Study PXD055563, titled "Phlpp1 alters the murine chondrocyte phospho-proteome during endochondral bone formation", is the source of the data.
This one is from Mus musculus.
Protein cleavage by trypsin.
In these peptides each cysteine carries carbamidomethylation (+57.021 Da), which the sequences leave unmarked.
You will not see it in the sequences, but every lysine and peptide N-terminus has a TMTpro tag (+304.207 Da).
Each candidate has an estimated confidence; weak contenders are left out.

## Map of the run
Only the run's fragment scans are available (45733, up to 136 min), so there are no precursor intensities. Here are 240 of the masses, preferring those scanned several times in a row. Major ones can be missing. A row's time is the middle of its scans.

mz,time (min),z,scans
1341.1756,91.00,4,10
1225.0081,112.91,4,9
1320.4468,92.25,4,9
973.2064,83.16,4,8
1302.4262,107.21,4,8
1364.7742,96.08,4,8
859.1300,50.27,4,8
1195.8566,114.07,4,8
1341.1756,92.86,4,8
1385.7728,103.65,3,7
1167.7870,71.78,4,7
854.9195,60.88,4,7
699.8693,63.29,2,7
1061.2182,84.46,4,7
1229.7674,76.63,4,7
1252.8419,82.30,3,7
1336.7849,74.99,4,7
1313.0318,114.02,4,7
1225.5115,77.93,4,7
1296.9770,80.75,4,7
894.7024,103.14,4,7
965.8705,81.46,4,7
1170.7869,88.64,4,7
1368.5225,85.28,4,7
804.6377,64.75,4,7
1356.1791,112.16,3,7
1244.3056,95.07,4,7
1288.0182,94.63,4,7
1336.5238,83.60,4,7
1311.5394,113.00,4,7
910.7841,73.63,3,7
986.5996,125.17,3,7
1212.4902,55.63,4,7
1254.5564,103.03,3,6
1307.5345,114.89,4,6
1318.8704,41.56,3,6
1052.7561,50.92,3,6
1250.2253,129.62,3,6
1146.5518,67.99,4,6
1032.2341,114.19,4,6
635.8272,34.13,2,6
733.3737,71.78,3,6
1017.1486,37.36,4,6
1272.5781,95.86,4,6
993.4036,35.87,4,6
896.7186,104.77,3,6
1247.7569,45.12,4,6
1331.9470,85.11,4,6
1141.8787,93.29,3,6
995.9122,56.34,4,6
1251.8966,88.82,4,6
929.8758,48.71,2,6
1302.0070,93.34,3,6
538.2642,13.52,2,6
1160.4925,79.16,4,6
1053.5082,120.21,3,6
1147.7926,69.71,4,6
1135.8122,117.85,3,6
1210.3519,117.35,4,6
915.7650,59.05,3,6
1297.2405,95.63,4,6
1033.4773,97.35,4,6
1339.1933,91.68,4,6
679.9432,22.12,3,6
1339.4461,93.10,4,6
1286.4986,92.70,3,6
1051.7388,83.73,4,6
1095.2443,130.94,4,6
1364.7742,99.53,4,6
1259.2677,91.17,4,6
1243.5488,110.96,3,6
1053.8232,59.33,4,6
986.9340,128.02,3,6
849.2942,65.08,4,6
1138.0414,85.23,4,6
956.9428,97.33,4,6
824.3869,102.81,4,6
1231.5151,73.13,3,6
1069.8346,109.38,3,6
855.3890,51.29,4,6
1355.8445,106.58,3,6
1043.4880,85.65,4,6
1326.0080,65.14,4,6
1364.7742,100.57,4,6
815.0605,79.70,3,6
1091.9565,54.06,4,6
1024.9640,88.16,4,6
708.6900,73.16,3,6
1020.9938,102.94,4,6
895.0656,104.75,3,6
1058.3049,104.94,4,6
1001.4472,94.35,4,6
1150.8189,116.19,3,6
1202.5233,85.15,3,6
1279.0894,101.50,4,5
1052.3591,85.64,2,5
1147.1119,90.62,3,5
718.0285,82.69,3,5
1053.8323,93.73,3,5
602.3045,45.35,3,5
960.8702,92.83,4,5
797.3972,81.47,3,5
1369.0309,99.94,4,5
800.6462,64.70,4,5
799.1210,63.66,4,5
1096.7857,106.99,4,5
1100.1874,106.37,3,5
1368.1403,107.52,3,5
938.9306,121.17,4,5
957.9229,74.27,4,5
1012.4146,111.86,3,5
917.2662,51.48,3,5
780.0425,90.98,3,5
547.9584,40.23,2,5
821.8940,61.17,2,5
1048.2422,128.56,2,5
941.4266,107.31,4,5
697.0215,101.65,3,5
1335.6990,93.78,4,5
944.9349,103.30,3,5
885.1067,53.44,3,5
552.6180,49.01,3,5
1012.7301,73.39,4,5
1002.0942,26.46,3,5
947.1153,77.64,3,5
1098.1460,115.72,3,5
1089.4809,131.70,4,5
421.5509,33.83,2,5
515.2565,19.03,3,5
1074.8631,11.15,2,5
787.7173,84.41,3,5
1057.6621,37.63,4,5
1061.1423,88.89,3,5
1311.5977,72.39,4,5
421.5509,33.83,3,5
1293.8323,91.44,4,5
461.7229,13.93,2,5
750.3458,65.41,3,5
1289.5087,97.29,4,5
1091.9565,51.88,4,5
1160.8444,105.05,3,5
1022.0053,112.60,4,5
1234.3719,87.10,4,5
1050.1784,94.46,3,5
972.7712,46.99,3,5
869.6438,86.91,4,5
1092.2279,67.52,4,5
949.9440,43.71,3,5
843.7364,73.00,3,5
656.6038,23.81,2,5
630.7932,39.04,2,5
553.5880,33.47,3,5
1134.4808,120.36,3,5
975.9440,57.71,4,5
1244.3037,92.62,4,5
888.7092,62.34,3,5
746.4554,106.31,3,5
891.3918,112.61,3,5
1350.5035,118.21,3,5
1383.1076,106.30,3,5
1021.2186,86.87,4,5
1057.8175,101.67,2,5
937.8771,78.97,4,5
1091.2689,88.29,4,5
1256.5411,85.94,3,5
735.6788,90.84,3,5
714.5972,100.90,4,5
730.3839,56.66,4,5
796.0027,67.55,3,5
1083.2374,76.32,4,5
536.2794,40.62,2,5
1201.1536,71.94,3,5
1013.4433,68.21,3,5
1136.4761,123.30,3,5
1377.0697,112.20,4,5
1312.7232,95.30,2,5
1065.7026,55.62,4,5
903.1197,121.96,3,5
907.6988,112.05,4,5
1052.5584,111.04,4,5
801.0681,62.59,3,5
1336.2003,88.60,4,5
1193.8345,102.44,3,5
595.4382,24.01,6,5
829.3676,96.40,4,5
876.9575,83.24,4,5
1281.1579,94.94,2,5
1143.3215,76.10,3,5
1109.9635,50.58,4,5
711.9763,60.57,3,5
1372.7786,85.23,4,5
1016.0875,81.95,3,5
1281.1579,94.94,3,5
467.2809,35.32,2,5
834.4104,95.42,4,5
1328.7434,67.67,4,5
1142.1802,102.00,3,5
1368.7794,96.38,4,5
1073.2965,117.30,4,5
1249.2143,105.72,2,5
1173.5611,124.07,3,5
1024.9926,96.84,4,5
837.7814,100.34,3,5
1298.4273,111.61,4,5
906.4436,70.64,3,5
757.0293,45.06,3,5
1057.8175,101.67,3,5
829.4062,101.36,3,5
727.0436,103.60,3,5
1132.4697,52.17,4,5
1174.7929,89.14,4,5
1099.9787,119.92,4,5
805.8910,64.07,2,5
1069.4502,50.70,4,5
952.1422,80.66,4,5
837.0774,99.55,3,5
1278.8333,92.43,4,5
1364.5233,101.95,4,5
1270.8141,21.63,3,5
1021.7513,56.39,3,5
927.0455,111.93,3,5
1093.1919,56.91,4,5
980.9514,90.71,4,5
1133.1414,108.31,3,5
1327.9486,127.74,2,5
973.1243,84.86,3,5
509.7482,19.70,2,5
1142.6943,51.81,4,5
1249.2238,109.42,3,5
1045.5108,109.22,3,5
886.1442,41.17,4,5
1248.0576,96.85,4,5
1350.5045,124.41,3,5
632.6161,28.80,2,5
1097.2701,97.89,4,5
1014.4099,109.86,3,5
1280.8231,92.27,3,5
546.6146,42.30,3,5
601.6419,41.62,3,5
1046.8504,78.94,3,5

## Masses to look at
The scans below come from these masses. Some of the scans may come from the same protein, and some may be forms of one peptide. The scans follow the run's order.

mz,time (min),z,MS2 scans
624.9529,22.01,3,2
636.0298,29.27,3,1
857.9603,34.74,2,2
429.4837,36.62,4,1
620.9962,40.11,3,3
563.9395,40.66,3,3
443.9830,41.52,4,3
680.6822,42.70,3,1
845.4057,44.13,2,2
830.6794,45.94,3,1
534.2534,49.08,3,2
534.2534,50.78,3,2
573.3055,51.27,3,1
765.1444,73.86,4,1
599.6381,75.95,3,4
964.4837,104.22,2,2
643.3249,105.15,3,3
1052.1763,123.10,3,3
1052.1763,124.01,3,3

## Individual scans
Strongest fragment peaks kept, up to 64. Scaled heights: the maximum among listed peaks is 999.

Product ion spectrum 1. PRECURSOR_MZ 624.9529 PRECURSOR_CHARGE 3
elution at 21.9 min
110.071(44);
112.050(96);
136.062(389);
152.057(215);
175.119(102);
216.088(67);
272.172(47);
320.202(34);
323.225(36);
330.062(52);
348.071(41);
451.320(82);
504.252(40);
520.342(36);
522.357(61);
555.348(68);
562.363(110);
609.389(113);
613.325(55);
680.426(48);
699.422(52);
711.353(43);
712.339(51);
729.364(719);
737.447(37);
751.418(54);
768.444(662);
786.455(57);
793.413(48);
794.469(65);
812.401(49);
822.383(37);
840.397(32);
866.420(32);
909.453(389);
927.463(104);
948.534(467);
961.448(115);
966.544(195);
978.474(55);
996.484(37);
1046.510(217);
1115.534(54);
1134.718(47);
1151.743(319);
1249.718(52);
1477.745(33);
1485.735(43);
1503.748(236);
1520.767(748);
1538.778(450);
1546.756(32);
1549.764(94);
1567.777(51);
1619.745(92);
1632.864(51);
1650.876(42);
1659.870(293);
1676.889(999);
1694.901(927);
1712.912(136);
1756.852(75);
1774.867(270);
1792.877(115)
ID: TRHS[Phospho]PT[Phospho]PQQSNR
Assignment confidence: 0.99
Other possibilities: nothing close
What each peak is:
immonium H 110.07
y1 175.12
y4 504.25
b2 562.36
b3 699.42
y6-H2O 711.35
y6-NH3 712.34
y6 729.36
b4-H3PO4 768.44
y7-H3PO4 812.40
b4 866.42
y8-H3PO4 909.45
b6-H3PO4 1046.51

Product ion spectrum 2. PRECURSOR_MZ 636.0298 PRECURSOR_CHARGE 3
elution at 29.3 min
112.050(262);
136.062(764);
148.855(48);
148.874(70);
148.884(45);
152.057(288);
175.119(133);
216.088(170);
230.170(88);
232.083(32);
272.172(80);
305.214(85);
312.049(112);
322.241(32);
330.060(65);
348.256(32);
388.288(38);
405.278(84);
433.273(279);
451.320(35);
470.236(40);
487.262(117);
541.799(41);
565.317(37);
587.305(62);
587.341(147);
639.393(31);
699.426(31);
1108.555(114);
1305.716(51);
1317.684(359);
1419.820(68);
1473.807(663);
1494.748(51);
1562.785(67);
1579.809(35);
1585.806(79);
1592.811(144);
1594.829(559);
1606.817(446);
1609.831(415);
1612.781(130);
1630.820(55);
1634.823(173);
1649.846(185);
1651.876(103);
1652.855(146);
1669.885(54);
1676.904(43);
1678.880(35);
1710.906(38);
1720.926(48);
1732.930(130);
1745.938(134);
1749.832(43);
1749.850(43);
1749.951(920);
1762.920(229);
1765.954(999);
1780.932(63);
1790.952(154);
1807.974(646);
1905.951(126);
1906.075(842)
ID: QPAGSNQKPQSR
Assignment confidence: 0.90
Other possibilities: nothing close
What each peak is:
y1 175.12
whole tag 305.21
a1 405.28
b1 433.27
y4-NH3 470.24
y4 487.26
y9 1305.72
b8 1419.82
y11 1473.81
parent 1906.08

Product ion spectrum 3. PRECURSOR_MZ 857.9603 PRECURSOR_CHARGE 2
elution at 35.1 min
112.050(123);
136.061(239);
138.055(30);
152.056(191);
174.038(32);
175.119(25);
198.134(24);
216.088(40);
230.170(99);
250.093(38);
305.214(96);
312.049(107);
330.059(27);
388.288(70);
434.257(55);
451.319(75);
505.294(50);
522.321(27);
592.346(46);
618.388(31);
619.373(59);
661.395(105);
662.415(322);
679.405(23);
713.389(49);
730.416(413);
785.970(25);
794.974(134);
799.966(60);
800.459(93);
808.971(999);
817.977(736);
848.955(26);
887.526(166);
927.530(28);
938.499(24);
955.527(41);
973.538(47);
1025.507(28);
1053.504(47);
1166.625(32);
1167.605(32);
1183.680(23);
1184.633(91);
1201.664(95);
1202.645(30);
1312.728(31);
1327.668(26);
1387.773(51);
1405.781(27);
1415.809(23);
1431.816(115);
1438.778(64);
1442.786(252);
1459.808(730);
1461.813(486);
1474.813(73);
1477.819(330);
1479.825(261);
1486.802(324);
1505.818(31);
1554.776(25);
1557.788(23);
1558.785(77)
ID: EARS[Phospho]PQPNK
Assignment confidence: 0.99
Other possibilities: nothing close
What each peak is:
whole tag 305.21
b1 434.26
y1 451.32
b2 505.29
y8-H3PO4++ 592.35
b3 661.40
y3 662.42
b4-H3PO4 730.42
parent-H3PO4++ 808.97
parent-H2O++ 848.96
y5 887.53
b6-H3PO4 955.53
a6 1025.51
b6 1053.50
b8-H3PO4 1166.63
y8-H3PO4 1183.68

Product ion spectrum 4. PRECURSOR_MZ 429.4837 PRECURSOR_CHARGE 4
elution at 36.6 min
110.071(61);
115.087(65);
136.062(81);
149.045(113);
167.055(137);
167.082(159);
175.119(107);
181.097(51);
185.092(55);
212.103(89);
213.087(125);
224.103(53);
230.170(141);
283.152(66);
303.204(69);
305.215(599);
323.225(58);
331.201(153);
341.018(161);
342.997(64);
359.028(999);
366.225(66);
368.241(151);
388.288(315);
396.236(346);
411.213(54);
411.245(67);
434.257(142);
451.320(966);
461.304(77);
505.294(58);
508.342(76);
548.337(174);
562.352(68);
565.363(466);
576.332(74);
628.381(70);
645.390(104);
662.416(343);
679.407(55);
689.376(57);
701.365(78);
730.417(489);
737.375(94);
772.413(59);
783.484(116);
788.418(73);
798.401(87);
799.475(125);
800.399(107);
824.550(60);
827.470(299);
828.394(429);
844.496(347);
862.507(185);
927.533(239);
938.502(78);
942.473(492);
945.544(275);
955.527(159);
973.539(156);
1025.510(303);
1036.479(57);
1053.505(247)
The same neutral mass as scan 3, at another charge. Recurring here: that scan's b1, b2, b6, y1 and y3.
ID: EARS[Phospho]PQPNK
Assignment confidence: 0.99
Other possibilities: nothing close
What each peak is:
whole tag 305.22
b3++ 331.20
b1 434.26
y1 451.32
b2 505.29
y2-NH3 548.34
y2 565.36
y3-NH3 645.39
y3 662.42
b4-H3PO4 730.42
a4 800.40
b5-H3PO4 827.47
b4 828.39
b6-H3PO4 955.53
a6 1025.51
b6-NH3 1036.48
b6 1053.51

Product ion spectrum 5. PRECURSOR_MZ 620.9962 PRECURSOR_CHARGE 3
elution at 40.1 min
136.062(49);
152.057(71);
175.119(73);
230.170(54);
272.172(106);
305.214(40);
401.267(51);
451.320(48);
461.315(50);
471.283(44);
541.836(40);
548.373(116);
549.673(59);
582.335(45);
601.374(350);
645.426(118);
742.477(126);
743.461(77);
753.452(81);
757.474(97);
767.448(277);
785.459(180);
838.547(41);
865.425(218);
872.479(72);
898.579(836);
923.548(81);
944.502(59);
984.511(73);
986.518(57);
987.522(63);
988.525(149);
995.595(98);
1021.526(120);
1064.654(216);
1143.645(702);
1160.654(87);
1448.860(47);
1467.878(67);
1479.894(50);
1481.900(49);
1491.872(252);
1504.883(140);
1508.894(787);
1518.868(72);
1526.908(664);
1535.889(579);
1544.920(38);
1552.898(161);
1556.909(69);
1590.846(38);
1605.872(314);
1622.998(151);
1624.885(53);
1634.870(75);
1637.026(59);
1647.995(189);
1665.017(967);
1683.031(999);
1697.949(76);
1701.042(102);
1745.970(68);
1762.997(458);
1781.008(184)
ID: RAS[Phospho]PS[Phospho]PPPKR
Assignment confidence: 0.98
Other possibilities: nothing close
What each peak is:
y1 175.12
whole tag 305.21
y4++ 401.27
b1 461.32
b3-H3PO4 601.37
b5-H3PO4 865.43
y5 898.58
y7-H3PO4 1064.65

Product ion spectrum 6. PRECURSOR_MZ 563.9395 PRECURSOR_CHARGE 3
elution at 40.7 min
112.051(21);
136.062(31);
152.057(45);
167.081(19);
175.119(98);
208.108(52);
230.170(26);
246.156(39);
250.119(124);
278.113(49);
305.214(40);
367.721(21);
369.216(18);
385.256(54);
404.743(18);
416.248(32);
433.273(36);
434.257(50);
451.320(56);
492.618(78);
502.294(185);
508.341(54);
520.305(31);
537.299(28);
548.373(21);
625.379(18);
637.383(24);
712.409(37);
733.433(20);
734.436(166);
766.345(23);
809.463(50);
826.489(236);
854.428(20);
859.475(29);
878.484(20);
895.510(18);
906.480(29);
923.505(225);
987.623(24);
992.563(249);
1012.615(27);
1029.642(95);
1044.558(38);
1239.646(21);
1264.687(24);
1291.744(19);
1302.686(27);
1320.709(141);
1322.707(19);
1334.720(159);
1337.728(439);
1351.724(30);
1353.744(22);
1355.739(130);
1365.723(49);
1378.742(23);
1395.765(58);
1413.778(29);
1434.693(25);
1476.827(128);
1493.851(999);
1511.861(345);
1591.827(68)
ID: QS[Phospho]PS[Phospho]PSTRPIR
Assignment confidence: 0.99
Other possibilities: nothing close
What each peak is:
y1 175.12
whole tag 305.21
y3 385.26
y7-H2O++ 404.74
b1 433.27
b2-H3PO4 502.29
y5-NH3 625.38
y6-NH3 712.41
b4-H3PO4 766.35
y7-NH3 809.46
y7 826.49
y8-H3PO4 895.51
y9-H3PO4 992.56

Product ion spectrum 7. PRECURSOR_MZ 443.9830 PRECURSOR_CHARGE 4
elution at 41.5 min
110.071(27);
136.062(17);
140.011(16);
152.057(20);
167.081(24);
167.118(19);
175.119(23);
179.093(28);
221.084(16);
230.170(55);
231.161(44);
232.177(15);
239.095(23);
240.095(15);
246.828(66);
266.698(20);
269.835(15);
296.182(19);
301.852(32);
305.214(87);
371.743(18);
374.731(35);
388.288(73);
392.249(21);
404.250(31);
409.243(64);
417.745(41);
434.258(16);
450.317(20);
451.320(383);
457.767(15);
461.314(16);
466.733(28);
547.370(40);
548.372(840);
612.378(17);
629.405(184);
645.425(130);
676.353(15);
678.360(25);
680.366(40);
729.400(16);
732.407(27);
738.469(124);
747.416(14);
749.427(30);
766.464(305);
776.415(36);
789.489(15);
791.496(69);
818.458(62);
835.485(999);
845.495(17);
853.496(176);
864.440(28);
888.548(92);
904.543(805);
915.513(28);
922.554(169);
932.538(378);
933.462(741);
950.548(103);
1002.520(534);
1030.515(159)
ID: RVS[Phospho]HS[Phospho]PPPK
Assignment confidence: 0.99
Other possibilities: nothing close
What each peak is:
immonium H 110.07
b1++ 231.16
whole tag 305.21
y4++ 371.74
y1 451.32
b1 461.31
y2 548.37
b3-H3PO4 629.41
y3 645.43
b4-H3PO4 766.46
b4 864.44
b5-H3PO4 933.46
b6-H3PO4 1030.52

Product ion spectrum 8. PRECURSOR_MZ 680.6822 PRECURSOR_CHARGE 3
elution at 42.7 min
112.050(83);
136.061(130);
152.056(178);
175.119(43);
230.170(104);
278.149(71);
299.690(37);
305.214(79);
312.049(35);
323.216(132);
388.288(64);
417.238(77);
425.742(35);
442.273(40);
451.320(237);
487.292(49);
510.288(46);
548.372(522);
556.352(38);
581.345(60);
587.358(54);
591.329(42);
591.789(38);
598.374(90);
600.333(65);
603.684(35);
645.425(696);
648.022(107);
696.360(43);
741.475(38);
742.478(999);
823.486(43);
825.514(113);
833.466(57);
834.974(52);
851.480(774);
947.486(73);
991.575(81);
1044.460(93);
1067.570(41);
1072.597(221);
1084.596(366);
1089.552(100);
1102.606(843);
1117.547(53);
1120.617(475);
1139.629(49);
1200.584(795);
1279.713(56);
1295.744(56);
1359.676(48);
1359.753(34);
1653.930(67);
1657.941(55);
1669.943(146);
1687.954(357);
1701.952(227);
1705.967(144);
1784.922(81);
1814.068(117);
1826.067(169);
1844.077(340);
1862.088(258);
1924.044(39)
ID: HRPSS[Phospho]PAT[Phospho]PPPK
Assignment confidence: 0.85
Other possibilities: HRPS[Phospho]SPAT[Phospho]PPPK (confidence 0.10)
The doubt is over which residue is modified.
What each peak is (top candidate):
b2++ 299.69
whole tag 305.21
y3++ 323.22
b1 442.27
y1 451.32
b7-H3PO4++ 510.29
y2 548.37
b2-NH3 581.35
b2 598.37
y3 645.43
parent-H3PO4+++ 648.02
y4 742.48
y5-H3PO4 825.51
b5-H3PO4 851.48
a7 1089.55
b7 1117.55
b8-H3PO4 1200.58

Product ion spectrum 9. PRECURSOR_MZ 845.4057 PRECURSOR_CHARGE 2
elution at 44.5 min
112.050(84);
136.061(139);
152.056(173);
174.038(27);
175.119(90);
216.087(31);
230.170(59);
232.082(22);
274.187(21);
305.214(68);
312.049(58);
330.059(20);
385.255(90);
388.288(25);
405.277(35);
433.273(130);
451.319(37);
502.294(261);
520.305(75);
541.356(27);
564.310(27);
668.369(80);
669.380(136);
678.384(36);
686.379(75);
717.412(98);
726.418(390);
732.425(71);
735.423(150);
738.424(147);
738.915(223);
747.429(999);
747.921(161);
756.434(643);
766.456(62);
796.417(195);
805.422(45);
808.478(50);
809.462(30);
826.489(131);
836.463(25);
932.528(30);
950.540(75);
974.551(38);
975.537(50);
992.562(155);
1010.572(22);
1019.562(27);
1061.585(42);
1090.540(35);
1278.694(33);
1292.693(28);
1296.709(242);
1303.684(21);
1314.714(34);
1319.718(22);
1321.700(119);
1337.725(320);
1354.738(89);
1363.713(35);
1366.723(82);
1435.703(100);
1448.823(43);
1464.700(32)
Same neutral mass as scan 6, in a different charge state, but 4 min later. Shared peaks include that scan's b1, y1, y3 and y7.
ID: QS[Phospho]PS[Phospho]PSTRPIR
Assignment confidence: 0.85
Other possibilities: QS[Phospho]PSPS[Phospho]TRPIR (confidence 0.05)
The doubt is over which residue is modified.
What each peak is (top candidate):
y1 175.12
whole tag 305.21
y3 385.26
a1 405.28
b1 433.27
b2-H3PO4 502.29
y4 541.36
parent-H3PO4++ 796.42
y7-H2O 808.48
y7-NH3 809.46
y7 826.49
y9-H3PO4 992.56
y9 1090.54

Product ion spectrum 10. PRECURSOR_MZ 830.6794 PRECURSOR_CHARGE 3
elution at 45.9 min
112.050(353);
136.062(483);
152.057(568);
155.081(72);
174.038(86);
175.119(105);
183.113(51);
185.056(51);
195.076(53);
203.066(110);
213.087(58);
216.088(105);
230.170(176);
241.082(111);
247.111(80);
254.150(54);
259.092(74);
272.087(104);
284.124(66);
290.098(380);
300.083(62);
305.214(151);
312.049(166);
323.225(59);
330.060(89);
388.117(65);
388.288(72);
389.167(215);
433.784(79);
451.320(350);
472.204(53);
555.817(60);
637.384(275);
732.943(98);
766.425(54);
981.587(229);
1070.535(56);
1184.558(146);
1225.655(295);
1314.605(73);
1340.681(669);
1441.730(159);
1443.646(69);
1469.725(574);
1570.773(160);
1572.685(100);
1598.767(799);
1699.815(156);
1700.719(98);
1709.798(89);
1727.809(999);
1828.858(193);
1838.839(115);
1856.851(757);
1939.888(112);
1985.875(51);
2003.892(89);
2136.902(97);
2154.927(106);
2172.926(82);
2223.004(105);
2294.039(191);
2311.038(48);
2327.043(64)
ID: KEDEDDEEEEM[Oxidation]VS[Phospho]DS
Assignment confidence: 0.99
Other possibilities: nothing close
What each peak is:
y2-H2O 203.07
internal-EE-H2O 241.08
internal-M[Oxidation]V 247.11
internal-EE 259.09
y3-H3PO4 290.10
whole tag 305.21
y4-H3PO4 389.17
b2++ 433.78
b4++ 555.82
b3 981.59
b5 1225.66
b6 1340.68
a7 1441.73
b7 1469.73
a8 1570.77
b8 1598.77
a9 1699.82
b9-H2O 1709.80
b9 1727.81
a10 1828.86
b10-H2O 1838.84
b10 1856.85
b11-CH4SO 1939.89
b11-H2O 1985.88
b11 2003.89

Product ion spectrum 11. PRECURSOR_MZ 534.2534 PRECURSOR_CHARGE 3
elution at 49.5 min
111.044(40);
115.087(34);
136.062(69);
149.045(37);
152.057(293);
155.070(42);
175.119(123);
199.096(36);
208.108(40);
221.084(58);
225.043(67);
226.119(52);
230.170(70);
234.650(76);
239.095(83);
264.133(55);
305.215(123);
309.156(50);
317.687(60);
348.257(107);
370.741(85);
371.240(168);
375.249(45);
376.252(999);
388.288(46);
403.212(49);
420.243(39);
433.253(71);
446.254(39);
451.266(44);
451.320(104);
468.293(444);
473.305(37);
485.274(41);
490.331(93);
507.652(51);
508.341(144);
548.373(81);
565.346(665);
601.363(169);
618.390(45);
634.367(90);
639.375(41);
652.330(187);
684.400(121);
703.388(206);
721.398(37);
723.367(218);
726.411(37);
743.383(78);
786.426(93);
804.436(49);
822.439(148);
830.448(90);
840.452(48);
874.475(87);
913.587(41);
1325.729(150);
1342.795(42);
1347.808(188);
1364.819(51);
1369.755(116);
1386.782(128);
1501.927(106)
ID: APQT[Phospho]SS[Phospho]PPPVR
Assignment confidence: 0.85
Other possibilities: APQTS[Phospho]S[Phospho]PPPVR (confidence 0.15)
The doubt is over which residue is modified.
What each peak is (top candidate):
y1 175.12
internal-PQ 226.12
y4++ 234.65
whole tag 305.22
y6-H3PO4++ 317.69
a1 348.26
y3 371.24
b1 376.25
y4-NH3 451.27
y4 468.29
b2 473.31
y5 565.35
b3 601.36
y6-H3PO4 634.37
b4-H3PO4 684.40
y7-H3PO4 721.40

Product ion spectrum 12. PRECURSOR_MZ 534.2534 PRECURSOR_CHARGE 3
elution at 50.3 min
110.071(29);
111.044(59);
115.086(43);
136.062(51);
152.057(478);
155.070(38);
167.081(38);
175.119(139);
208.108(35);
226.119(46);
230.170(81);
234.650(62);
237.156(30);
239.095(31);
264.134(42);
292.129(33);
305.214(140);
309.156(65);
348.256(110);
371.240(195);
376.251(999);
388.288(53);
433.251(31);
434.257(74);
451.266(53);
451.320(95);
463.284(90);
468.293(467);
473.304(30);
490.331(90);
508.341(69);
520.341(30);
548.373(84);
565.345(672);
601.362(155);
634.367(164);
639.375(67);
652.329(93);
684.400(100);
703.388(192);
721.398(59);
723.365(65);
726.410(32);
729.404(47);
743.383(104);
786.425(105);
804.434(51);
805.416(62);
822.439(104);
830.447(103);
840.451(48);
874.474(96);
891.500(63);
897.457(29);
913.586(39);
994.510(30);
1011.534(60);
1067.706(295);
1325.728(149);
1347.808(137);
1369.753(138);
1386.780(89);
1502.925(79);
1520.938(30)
Same precursor as scan 11. The peaks in common include scan 11's b1, b2, b3, y1, y3, y4, y4++ and y5.
ID: APQT[Phospho]SS[Phospho]PPPVR
Assignment confidence: 0.90
Other possibilities: APQTS[Phospho]S[Phospho]PPPVR (confidence 0.05)
The doubt is over which residue is modified.
What each peak is (top candidate):
y1 175.12
internal-PQ 226.12
y4++ 234.65
whole tag 305.21
a1 348.26
y3 371.24
b1 376.25
y4-NH3 451.27
y4 468.29
b2 473.30
y5 565.35
b3 601.36
y6-H3PO4 634.37
b4-H3PO4 684.40
y7-H3PO4 721.40

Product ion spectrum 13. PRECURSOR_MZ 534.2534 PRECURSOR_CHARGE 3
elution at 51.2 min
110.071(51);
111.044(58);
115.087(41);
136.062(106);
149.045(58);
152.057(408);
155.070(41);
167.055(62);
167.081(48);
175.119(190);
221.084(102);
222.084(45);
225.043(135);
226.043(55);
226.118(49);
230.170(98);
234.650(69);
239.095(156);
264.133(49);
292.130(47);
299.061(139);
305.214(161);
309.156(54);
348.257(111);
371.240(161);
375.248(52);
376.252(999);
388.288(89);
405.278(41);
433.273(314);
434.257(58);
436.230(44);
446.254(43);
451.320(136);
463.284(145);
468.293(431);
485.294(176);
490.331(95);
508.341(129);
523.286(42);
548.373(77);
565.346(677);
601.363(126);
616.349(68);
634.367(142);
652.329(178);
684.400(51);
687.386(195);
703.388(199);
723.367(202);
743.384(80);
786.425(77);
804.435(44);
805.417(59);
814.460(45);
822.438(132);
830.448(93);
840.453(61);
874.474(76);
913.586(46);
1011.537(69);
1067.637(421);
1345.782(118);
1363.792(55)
Same precursor as scan 11, but 2 min later. A modification may sit on another residue here, which would move the fragments between the two sites. Recurring here: that scan's b1, b3, y1, y3, y4, y4++ and y5.
ID: APQTS[Phospho]S[Phospho]PPPVR
Assignment confidence: 0.70
Other possibilities: APQT[Phospho]SS[Phospho]PPPVR (confidence 0.25)
The doubt is over which residue is modified.
What each peak is (top candidate):
y1 175.12
y4++ 234.65
whole tag 305.21
a1 348.26
y3 371.24
b1 376.25
y4 468.29
y5 565.35
b3 601.36
y6-H3PO4 634.37
b4-H2O 684.40

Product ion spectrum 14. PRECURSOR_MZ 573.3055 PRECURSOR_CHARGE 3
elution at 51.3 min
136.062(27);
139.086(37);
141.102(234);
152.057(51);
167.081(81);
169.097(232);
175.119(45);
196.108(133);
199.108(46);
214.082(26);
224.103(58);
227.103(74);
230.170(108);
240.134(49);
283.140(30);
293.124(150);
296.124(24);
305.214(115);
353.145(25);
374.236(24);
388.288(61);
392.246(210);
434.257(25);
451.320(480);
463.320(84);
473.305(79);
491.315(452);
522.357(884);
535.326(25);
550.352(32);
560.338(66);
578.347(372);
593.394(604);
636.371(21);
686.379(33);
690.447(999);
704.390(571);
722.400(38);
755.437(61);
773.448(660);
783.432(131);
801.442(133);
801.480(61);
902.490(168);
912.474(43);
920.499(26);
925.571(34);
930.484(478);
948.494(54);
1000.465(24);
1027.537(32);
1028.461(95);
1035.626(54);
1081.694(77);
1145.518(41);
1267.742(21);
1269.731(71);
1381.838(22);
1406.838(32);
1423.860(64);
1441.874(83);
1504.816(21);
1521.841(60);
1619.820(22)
ID: SVSGS[Phospho]PEPAAK
Assignment confidence: 0.99
Other possibilities: nothing close
What each peak is:
internal-PA-CO 141.10
internal-PA 169.10
internal-PE-CO 199.11
internal-PE 227.10
internal-PAA 240.13
whole tag 305.21
b1 392.25
y1 451.32
a2 463.32
b2-H2O 473.31
b2 491.32
y2 522.36
a3 550.35
b3-H2O 560.34
b3 578.35
y3 593.39
y4 690.45
b5-H3PO4 704.39
b6-H3PO4 801.44
y5-H2O 801.48
b7-H3PO4 930.48
a7 1000.47
b8-H3PO4 1027.54
b7 1028.46

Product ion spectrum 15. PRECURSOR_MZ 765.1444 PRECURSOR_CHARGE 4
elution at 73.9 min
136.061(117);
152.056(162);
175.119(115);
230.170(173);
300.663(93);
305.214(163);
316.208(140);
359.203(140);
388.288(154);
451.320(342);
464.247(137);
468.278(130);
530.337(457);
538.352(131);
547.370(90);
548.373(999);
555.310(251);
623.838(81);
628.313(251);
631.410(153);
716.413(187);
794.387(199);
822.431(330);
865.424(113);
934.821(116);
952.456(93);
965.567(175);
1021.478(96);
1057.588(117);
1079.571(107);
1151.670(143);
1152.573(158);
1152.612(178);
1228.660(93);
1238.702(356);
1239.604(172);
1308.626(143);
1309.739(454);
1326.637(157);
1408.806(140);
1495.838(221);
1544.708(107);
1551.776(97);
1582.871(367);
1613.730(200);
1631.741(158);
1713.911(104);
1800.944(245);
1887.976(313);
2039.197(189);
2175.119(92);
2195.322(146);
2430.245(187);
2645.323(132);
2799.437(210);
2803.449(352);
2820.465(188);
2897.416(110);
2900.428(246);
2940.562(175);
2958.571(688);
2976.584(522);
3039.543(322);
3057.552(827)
ID: RS[Phospho]PSASSLSSMSSVASSVSSKPSR
Assignment confidence: 0.99
Other possibilities: nothing close
What each peak is:
y1 175.12
whole tag 305.21
y3 359.20
b2-H3PO4 530.34
b10-H3PO4++ 623.84
b2 628.31
b4-H2O 794.39
b5-H2O 865.42
b6-H2O 952.46
y6 965.57
y8 1151.67
b8-H2O 1152.57
y9 1238.70
b9-H2O 1239.60
y10 1309.74
b10-H2O 1326.64
y11 1408.81
y12 1495.84
b12-H2O 1544.71
b13-H3PO4 1551.78
y13 1582.87
b13-H2O 1631.74
y14 1713.91
y15 1800.94
y16 1887.98
y19 2175.12
y22 2430.25
parent 3057.55

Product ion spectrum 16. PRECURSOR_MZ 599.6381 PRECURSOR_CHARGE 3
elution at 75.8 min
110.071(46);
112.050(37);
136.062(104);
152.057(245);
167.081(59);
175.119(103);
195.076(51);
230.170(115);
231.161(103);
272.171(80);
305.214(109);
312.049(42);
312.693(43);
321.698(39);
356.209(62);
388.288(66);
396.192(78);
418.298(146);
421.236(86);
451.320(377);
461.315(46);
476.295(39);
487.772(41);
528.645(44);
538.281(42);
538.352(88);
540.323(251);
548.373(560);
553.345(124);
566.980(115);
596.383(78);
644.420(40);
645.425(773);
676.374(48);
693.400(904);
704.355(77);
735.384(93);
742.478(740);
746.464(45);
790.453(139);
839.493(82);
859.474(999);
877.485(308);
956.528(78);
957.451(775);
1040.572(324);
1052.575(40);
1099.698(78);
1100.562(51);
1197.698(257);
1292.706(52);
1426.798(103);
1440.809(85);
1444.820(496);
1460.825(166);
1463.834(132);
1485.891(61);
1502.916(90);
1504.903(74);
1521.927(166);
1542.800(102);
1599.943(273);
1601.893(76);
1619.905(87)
ID: RYS[Phospho]PS[Phospho]PPPK
Assignment confidence: 0.99
Other possibilities: nothing close
What each peak is:
b1++ 231.16
whole tag 305.21
b2++ 312.69
b3++ 396.19
y1 451.32
b1 461.32
y7-H3PO4++ 538.28
y2 548.37
parent-H3PO4+++ 566.98
a2 596.38
y3 645.43
b3-H3PO4 693.40
y4 742.48
b4-H3PO4 790.45
b5-H3PO4 957.45

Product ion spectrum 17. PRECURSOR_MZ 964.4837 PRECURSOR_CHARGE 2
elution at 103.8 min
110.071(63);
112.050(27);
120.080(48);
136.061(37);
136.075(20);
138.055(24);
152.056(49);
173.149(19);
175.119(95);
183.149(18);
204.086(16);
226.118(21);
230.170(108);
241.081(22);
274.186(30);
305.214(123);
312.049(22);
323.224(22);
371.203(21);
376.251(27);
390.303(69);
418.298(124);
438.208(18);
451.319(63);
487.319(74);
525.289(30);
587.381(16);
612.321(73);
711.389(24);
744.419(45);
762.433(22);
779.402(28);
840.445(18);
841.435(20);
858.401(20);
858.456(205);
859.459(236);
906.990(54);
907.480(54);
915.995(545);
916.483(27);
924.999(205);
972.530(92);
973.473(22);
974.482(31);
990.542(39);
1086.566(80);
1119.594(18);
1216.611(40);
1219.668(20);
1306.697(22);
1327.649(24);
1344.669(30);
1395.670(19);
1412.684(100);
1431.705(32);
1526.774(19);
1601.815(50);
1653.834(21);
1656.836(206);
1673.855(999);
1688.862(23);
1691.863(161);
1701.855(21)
ID: LS[Phospho]QELDFVSHNVR
Assignment confidence: 0.99
Other possibilities: nothing close
What each peak is:
immonium H 110.07
immonium F 120.08
y1 175.12
y2 274.19
whole tag 305.21
y3-NH3 371.20
a1 390.30
b1 418.30
internal-VSHN 438.21
b2-H3PO4 487.32
y4 525.29
y5 612.32
y6 711.39
b4-H3PO4 744.42
y7-H2O 840.45
y7-NH3 841.44
y7 858.46
b6-H3PO4 972.53
y9 1086.57
b7-H3PO4 1119.59
y12-H3PO4 1412.68

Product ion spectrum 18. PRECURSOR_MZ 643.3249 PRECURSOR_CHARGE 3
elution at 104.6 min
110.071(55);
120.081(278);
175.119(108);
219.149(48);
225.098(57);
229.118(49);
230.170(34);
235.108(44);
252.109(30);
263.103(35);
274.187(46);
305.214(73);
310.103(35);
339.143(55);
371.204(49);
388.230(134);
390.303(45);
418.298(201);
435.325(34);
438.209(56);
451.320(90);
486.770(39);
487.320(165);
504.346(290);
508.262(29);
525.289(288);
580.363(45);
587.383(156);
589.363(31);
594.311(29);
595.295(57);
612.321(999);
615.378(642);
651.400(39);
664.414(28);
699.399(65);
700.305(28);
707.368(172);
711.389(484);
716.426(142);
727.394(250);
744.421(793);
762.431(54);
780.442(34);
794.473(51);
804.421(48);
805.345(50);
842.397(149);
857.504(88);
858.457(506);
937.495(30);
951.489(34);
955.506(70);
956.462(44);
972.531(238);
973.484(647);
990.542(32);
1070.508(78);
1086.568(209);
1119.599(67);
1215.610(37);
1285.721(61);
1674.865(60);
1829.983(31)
Same neutral mass as scan 17, in a different charge state. Shared peaks include that scan's b1, y1, y2, y4, y5, y6, y7 and y9.
ID: LS[Phospho]QELDFVSHNVR
Assignment confidence: 0.99
Other possibilities: nothing close
What each peak is:
immonium H 110.07
immonium F 120.08
y1 175.12
internal-SH 225.10
internal-LD 229.12
internal-DF-CO 235.11
internal-HN 252.11
internal-DF 263.10
y2 274.19
whole tag 305.21
internal-SHN 339.14
y3-NH3 371.20
y3 388.23
a1 390.30
b1 418.30
internal-VSHN 438.21
b2-H3PO4 487.32
y4-NH3 508.26
y4 525.29
y5-H2O 594.31
y5-NH3 595.30
y5 612.32
b3-H3PO4 615.38
y6 711.39
b4-H3PO4 744.42
b4 842.40
b5-H3PO4 857.50
y7 858.46
y8-NH3 956.46
b6-H3PO4 972.53
y8 973.48
b6 1070.51
y9 1086.57
b7-H3PO4 1119.60
y10 1215.61

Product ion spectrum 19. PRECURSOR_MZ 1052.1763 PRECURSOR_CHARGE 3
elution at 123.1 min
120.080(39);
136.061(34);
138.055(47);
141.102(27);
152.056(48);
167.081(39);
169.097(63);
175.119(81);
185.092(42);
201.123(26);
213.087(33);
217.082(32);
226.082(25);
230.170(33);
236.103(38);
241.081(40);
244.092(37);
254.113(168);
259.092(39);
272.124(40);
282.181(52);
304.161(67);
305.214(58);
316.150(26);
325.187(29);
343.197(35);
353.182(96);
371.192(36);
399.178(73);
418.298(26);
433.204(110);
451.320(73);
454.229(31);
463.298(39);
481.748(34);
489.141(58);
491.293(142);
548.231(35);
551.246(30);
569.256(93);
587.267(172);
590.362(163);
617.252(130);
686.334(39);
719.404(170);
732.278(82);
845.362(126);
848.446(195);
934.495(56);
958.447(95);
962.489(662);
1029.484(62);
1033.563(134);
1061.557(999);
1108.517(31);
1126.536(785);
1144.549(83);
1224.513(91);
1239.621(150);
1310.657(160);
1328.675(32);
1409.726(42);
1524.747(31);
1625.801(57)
ID: WVEENVPSSVTDVALPALLDS[Phospho]DEER
Assignment confidence: 0.99
Other possibilities: nothing close
What each peak is:
internal-PA-CO 141.10
internal-PS-H2O 167.08
internal-PA 169.10
y1 175.12
internal-PS 185.09
internal-VT 201.12
internal-TD 217.08
internal-EN-H2O 226.08
internal-EE-H2O 241.08
internal-EN 244.09
internal-PSS-H2O 254.11
internal-EE 259.09
internal-PSS 272.12
internal-ALP 282.18
y2 304.16
whole tag 305.21
internal-VTD 316.15
internal-VPSS 371.19
y3 433.20
a1 463.30
b1 491.29
y4 548.23
internal-PSSVTD 587.27
b2 590.36
y5-H3PO4 617.25
b3 719.40
y6-H3PO4 732.28
y7-H3PO4 845.36
b4 848.45
a5 934.50
y8-H3PO4 958.45
b5 962.49
y9-H3PO4 1029.48
a6 1033.56
b6 1061.56
y10-H3PO4 1126.54
y10 1224.51
y11-H3PO4 1239.62
y12-H3PO4 1310.66
y13-H3PO4 1409.73
y14-H3PO4 1524.75
y15-H3PO4 1625.80

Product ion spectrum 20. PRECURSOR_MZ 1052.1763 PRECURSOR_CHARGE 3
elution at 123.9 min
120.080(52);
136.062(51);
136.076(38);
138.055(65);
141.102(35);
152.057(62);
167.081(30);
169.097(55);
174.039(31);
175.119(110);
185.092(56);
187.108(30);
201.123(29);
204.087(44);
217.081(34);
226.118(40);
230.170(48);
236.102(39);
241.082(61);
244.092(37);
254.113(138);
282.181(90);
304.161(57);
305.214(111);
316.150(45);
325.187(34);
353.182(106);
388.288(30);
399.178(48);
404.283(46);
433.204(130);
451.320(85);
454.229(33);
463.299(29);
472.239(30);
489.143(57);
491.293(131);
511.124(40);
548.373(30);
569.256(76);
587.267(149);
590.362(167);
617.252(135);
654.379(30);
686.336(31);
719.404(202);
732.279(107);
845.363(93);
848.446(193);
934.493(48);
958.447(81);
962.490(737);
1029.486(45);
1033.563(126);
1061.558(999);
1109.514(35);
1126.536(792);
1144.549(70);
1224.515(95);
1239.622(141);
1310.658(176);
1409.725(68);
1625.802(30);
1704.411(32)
The same precursor as scan 19. Recurring here: that scan's b3, b4, b5, b6, y1, y2, y3 and y10.
ID: WVEENVPSSVTDVALPALLDS[Phospho]DEER
Assignment confidence: 0.99
Other possibilities: nothing close
What each peak is:
internal-PA-CO 141.10
internal-PS-H2O 167.08
internal-PA 169.10
y1 175.12
internal-PS 185.09
internal-SV 187.11
internal-VT 201.12
internal-TD 217.08
internal-EN 244.09
internal-ALP 282.18
y2 304.16
whole tag 305.21
internal-VTD 316.15
y3 433.20
a1 463.30
internal-PSSVT 472.24
b1 491.29
internal-PSSVTD 587.27
b2 590.36
y5-H3PO4 617.25
b3 719.40
y6-H3PO4 732.28
y7-H3PO4 845.36
b4 848.45
a5 934.49
y8-H3PO4 958.45
b5 962.49
y9-H3PO4 1029.49
a6 1033.56
b6 1061.56
y10-H3PO4 1126.54
y10 1224.52
y11-H3PO4 1239.62
y12-H3PO4 1310.66
y13-H3PO4 1409.73
y15-H3PO4 1625.80

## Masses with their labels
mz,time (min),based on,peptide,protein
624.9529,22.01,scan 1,TRHS[Phospho]PT[Phospho]PQQSNR,Srrm1
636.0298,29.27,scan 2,QPAGSNQKPQSR,Nolc1
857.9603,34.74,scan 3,EARS[Phospho]PQPNK,Srrm1
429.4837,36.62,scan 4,EARS[Phospho]PQPNK,Srrm1
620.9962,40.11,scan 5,RAS[Phospho]PS[Phospho]PPPKR,Srrm1
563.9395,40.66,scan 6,QS[Phospho]PS[Phospho]PSTRPIR,Srrm1
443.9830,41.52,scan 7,RVS[Phospho]HS[Phospho]PPPK,Srrm1
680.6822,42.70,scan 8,HRPSS[Phospho]PAT[Phospho]PPPK (site uncertain),Srrm1
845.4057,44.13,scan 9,QS[Phospho]PS[Phospho]PSTRPIR (site uncertain),Srrm1
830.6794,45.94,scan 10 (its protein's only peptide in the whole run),KEDEDDEEEEM[Oxidation]VS[Phospho]DS,Snip1 (rests on one peptide)
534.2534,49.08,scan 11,APQT[Phospho]SS[Phospho]PPPVR (site uncertain),Srrm1
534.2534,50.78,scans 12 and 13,APQT[Phospho]SS[Phospho]PPPVR (site uncertain),Srrm1
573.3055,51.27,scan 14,SVSGS[Phospho]PEPAAK,Srrm1
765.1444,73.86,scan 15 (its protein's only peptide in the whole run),RS[Phospho]PSASSLSSMSSVASSVSSKPSR,Clip1 (rests on one peptide)
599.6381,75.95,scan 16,RYS[Phospho]PS[Phospho]PPPK,Srrm1
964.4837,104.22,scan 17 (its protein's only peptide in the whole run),LS[Phospho]QELDFVSHNVR,Nucb1 (rests on one peptide)
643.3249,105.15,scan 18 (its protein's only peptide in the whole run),LS[Phospho]QELDFVSHNVR,Nucb1 (rests on one peptide)
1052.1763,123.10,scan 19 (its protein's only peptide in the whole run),WVEENVPSSVTDVALPALLDS[Phospho]DEER,Tmem87a (rests on one peptide)
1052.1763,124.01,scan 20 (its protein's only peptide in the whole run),WVEENVPSSVTDVALPALLDS[Phospho]DEER,Tmem87a (rests on one peptide)

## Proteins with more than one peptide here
- Scans 1, 3, 4, 5, 6, 7, 8, 9, 11, 12, 13, 14 and 16: 9 peptides of Serine/arginine repetitive matrix protein 1 (Srrm1, Q52KI8). These scans cover residues 397-420, 622-630, 643-661, 691-699, 709-719, 730-740 and 793-803 of its 946 residues.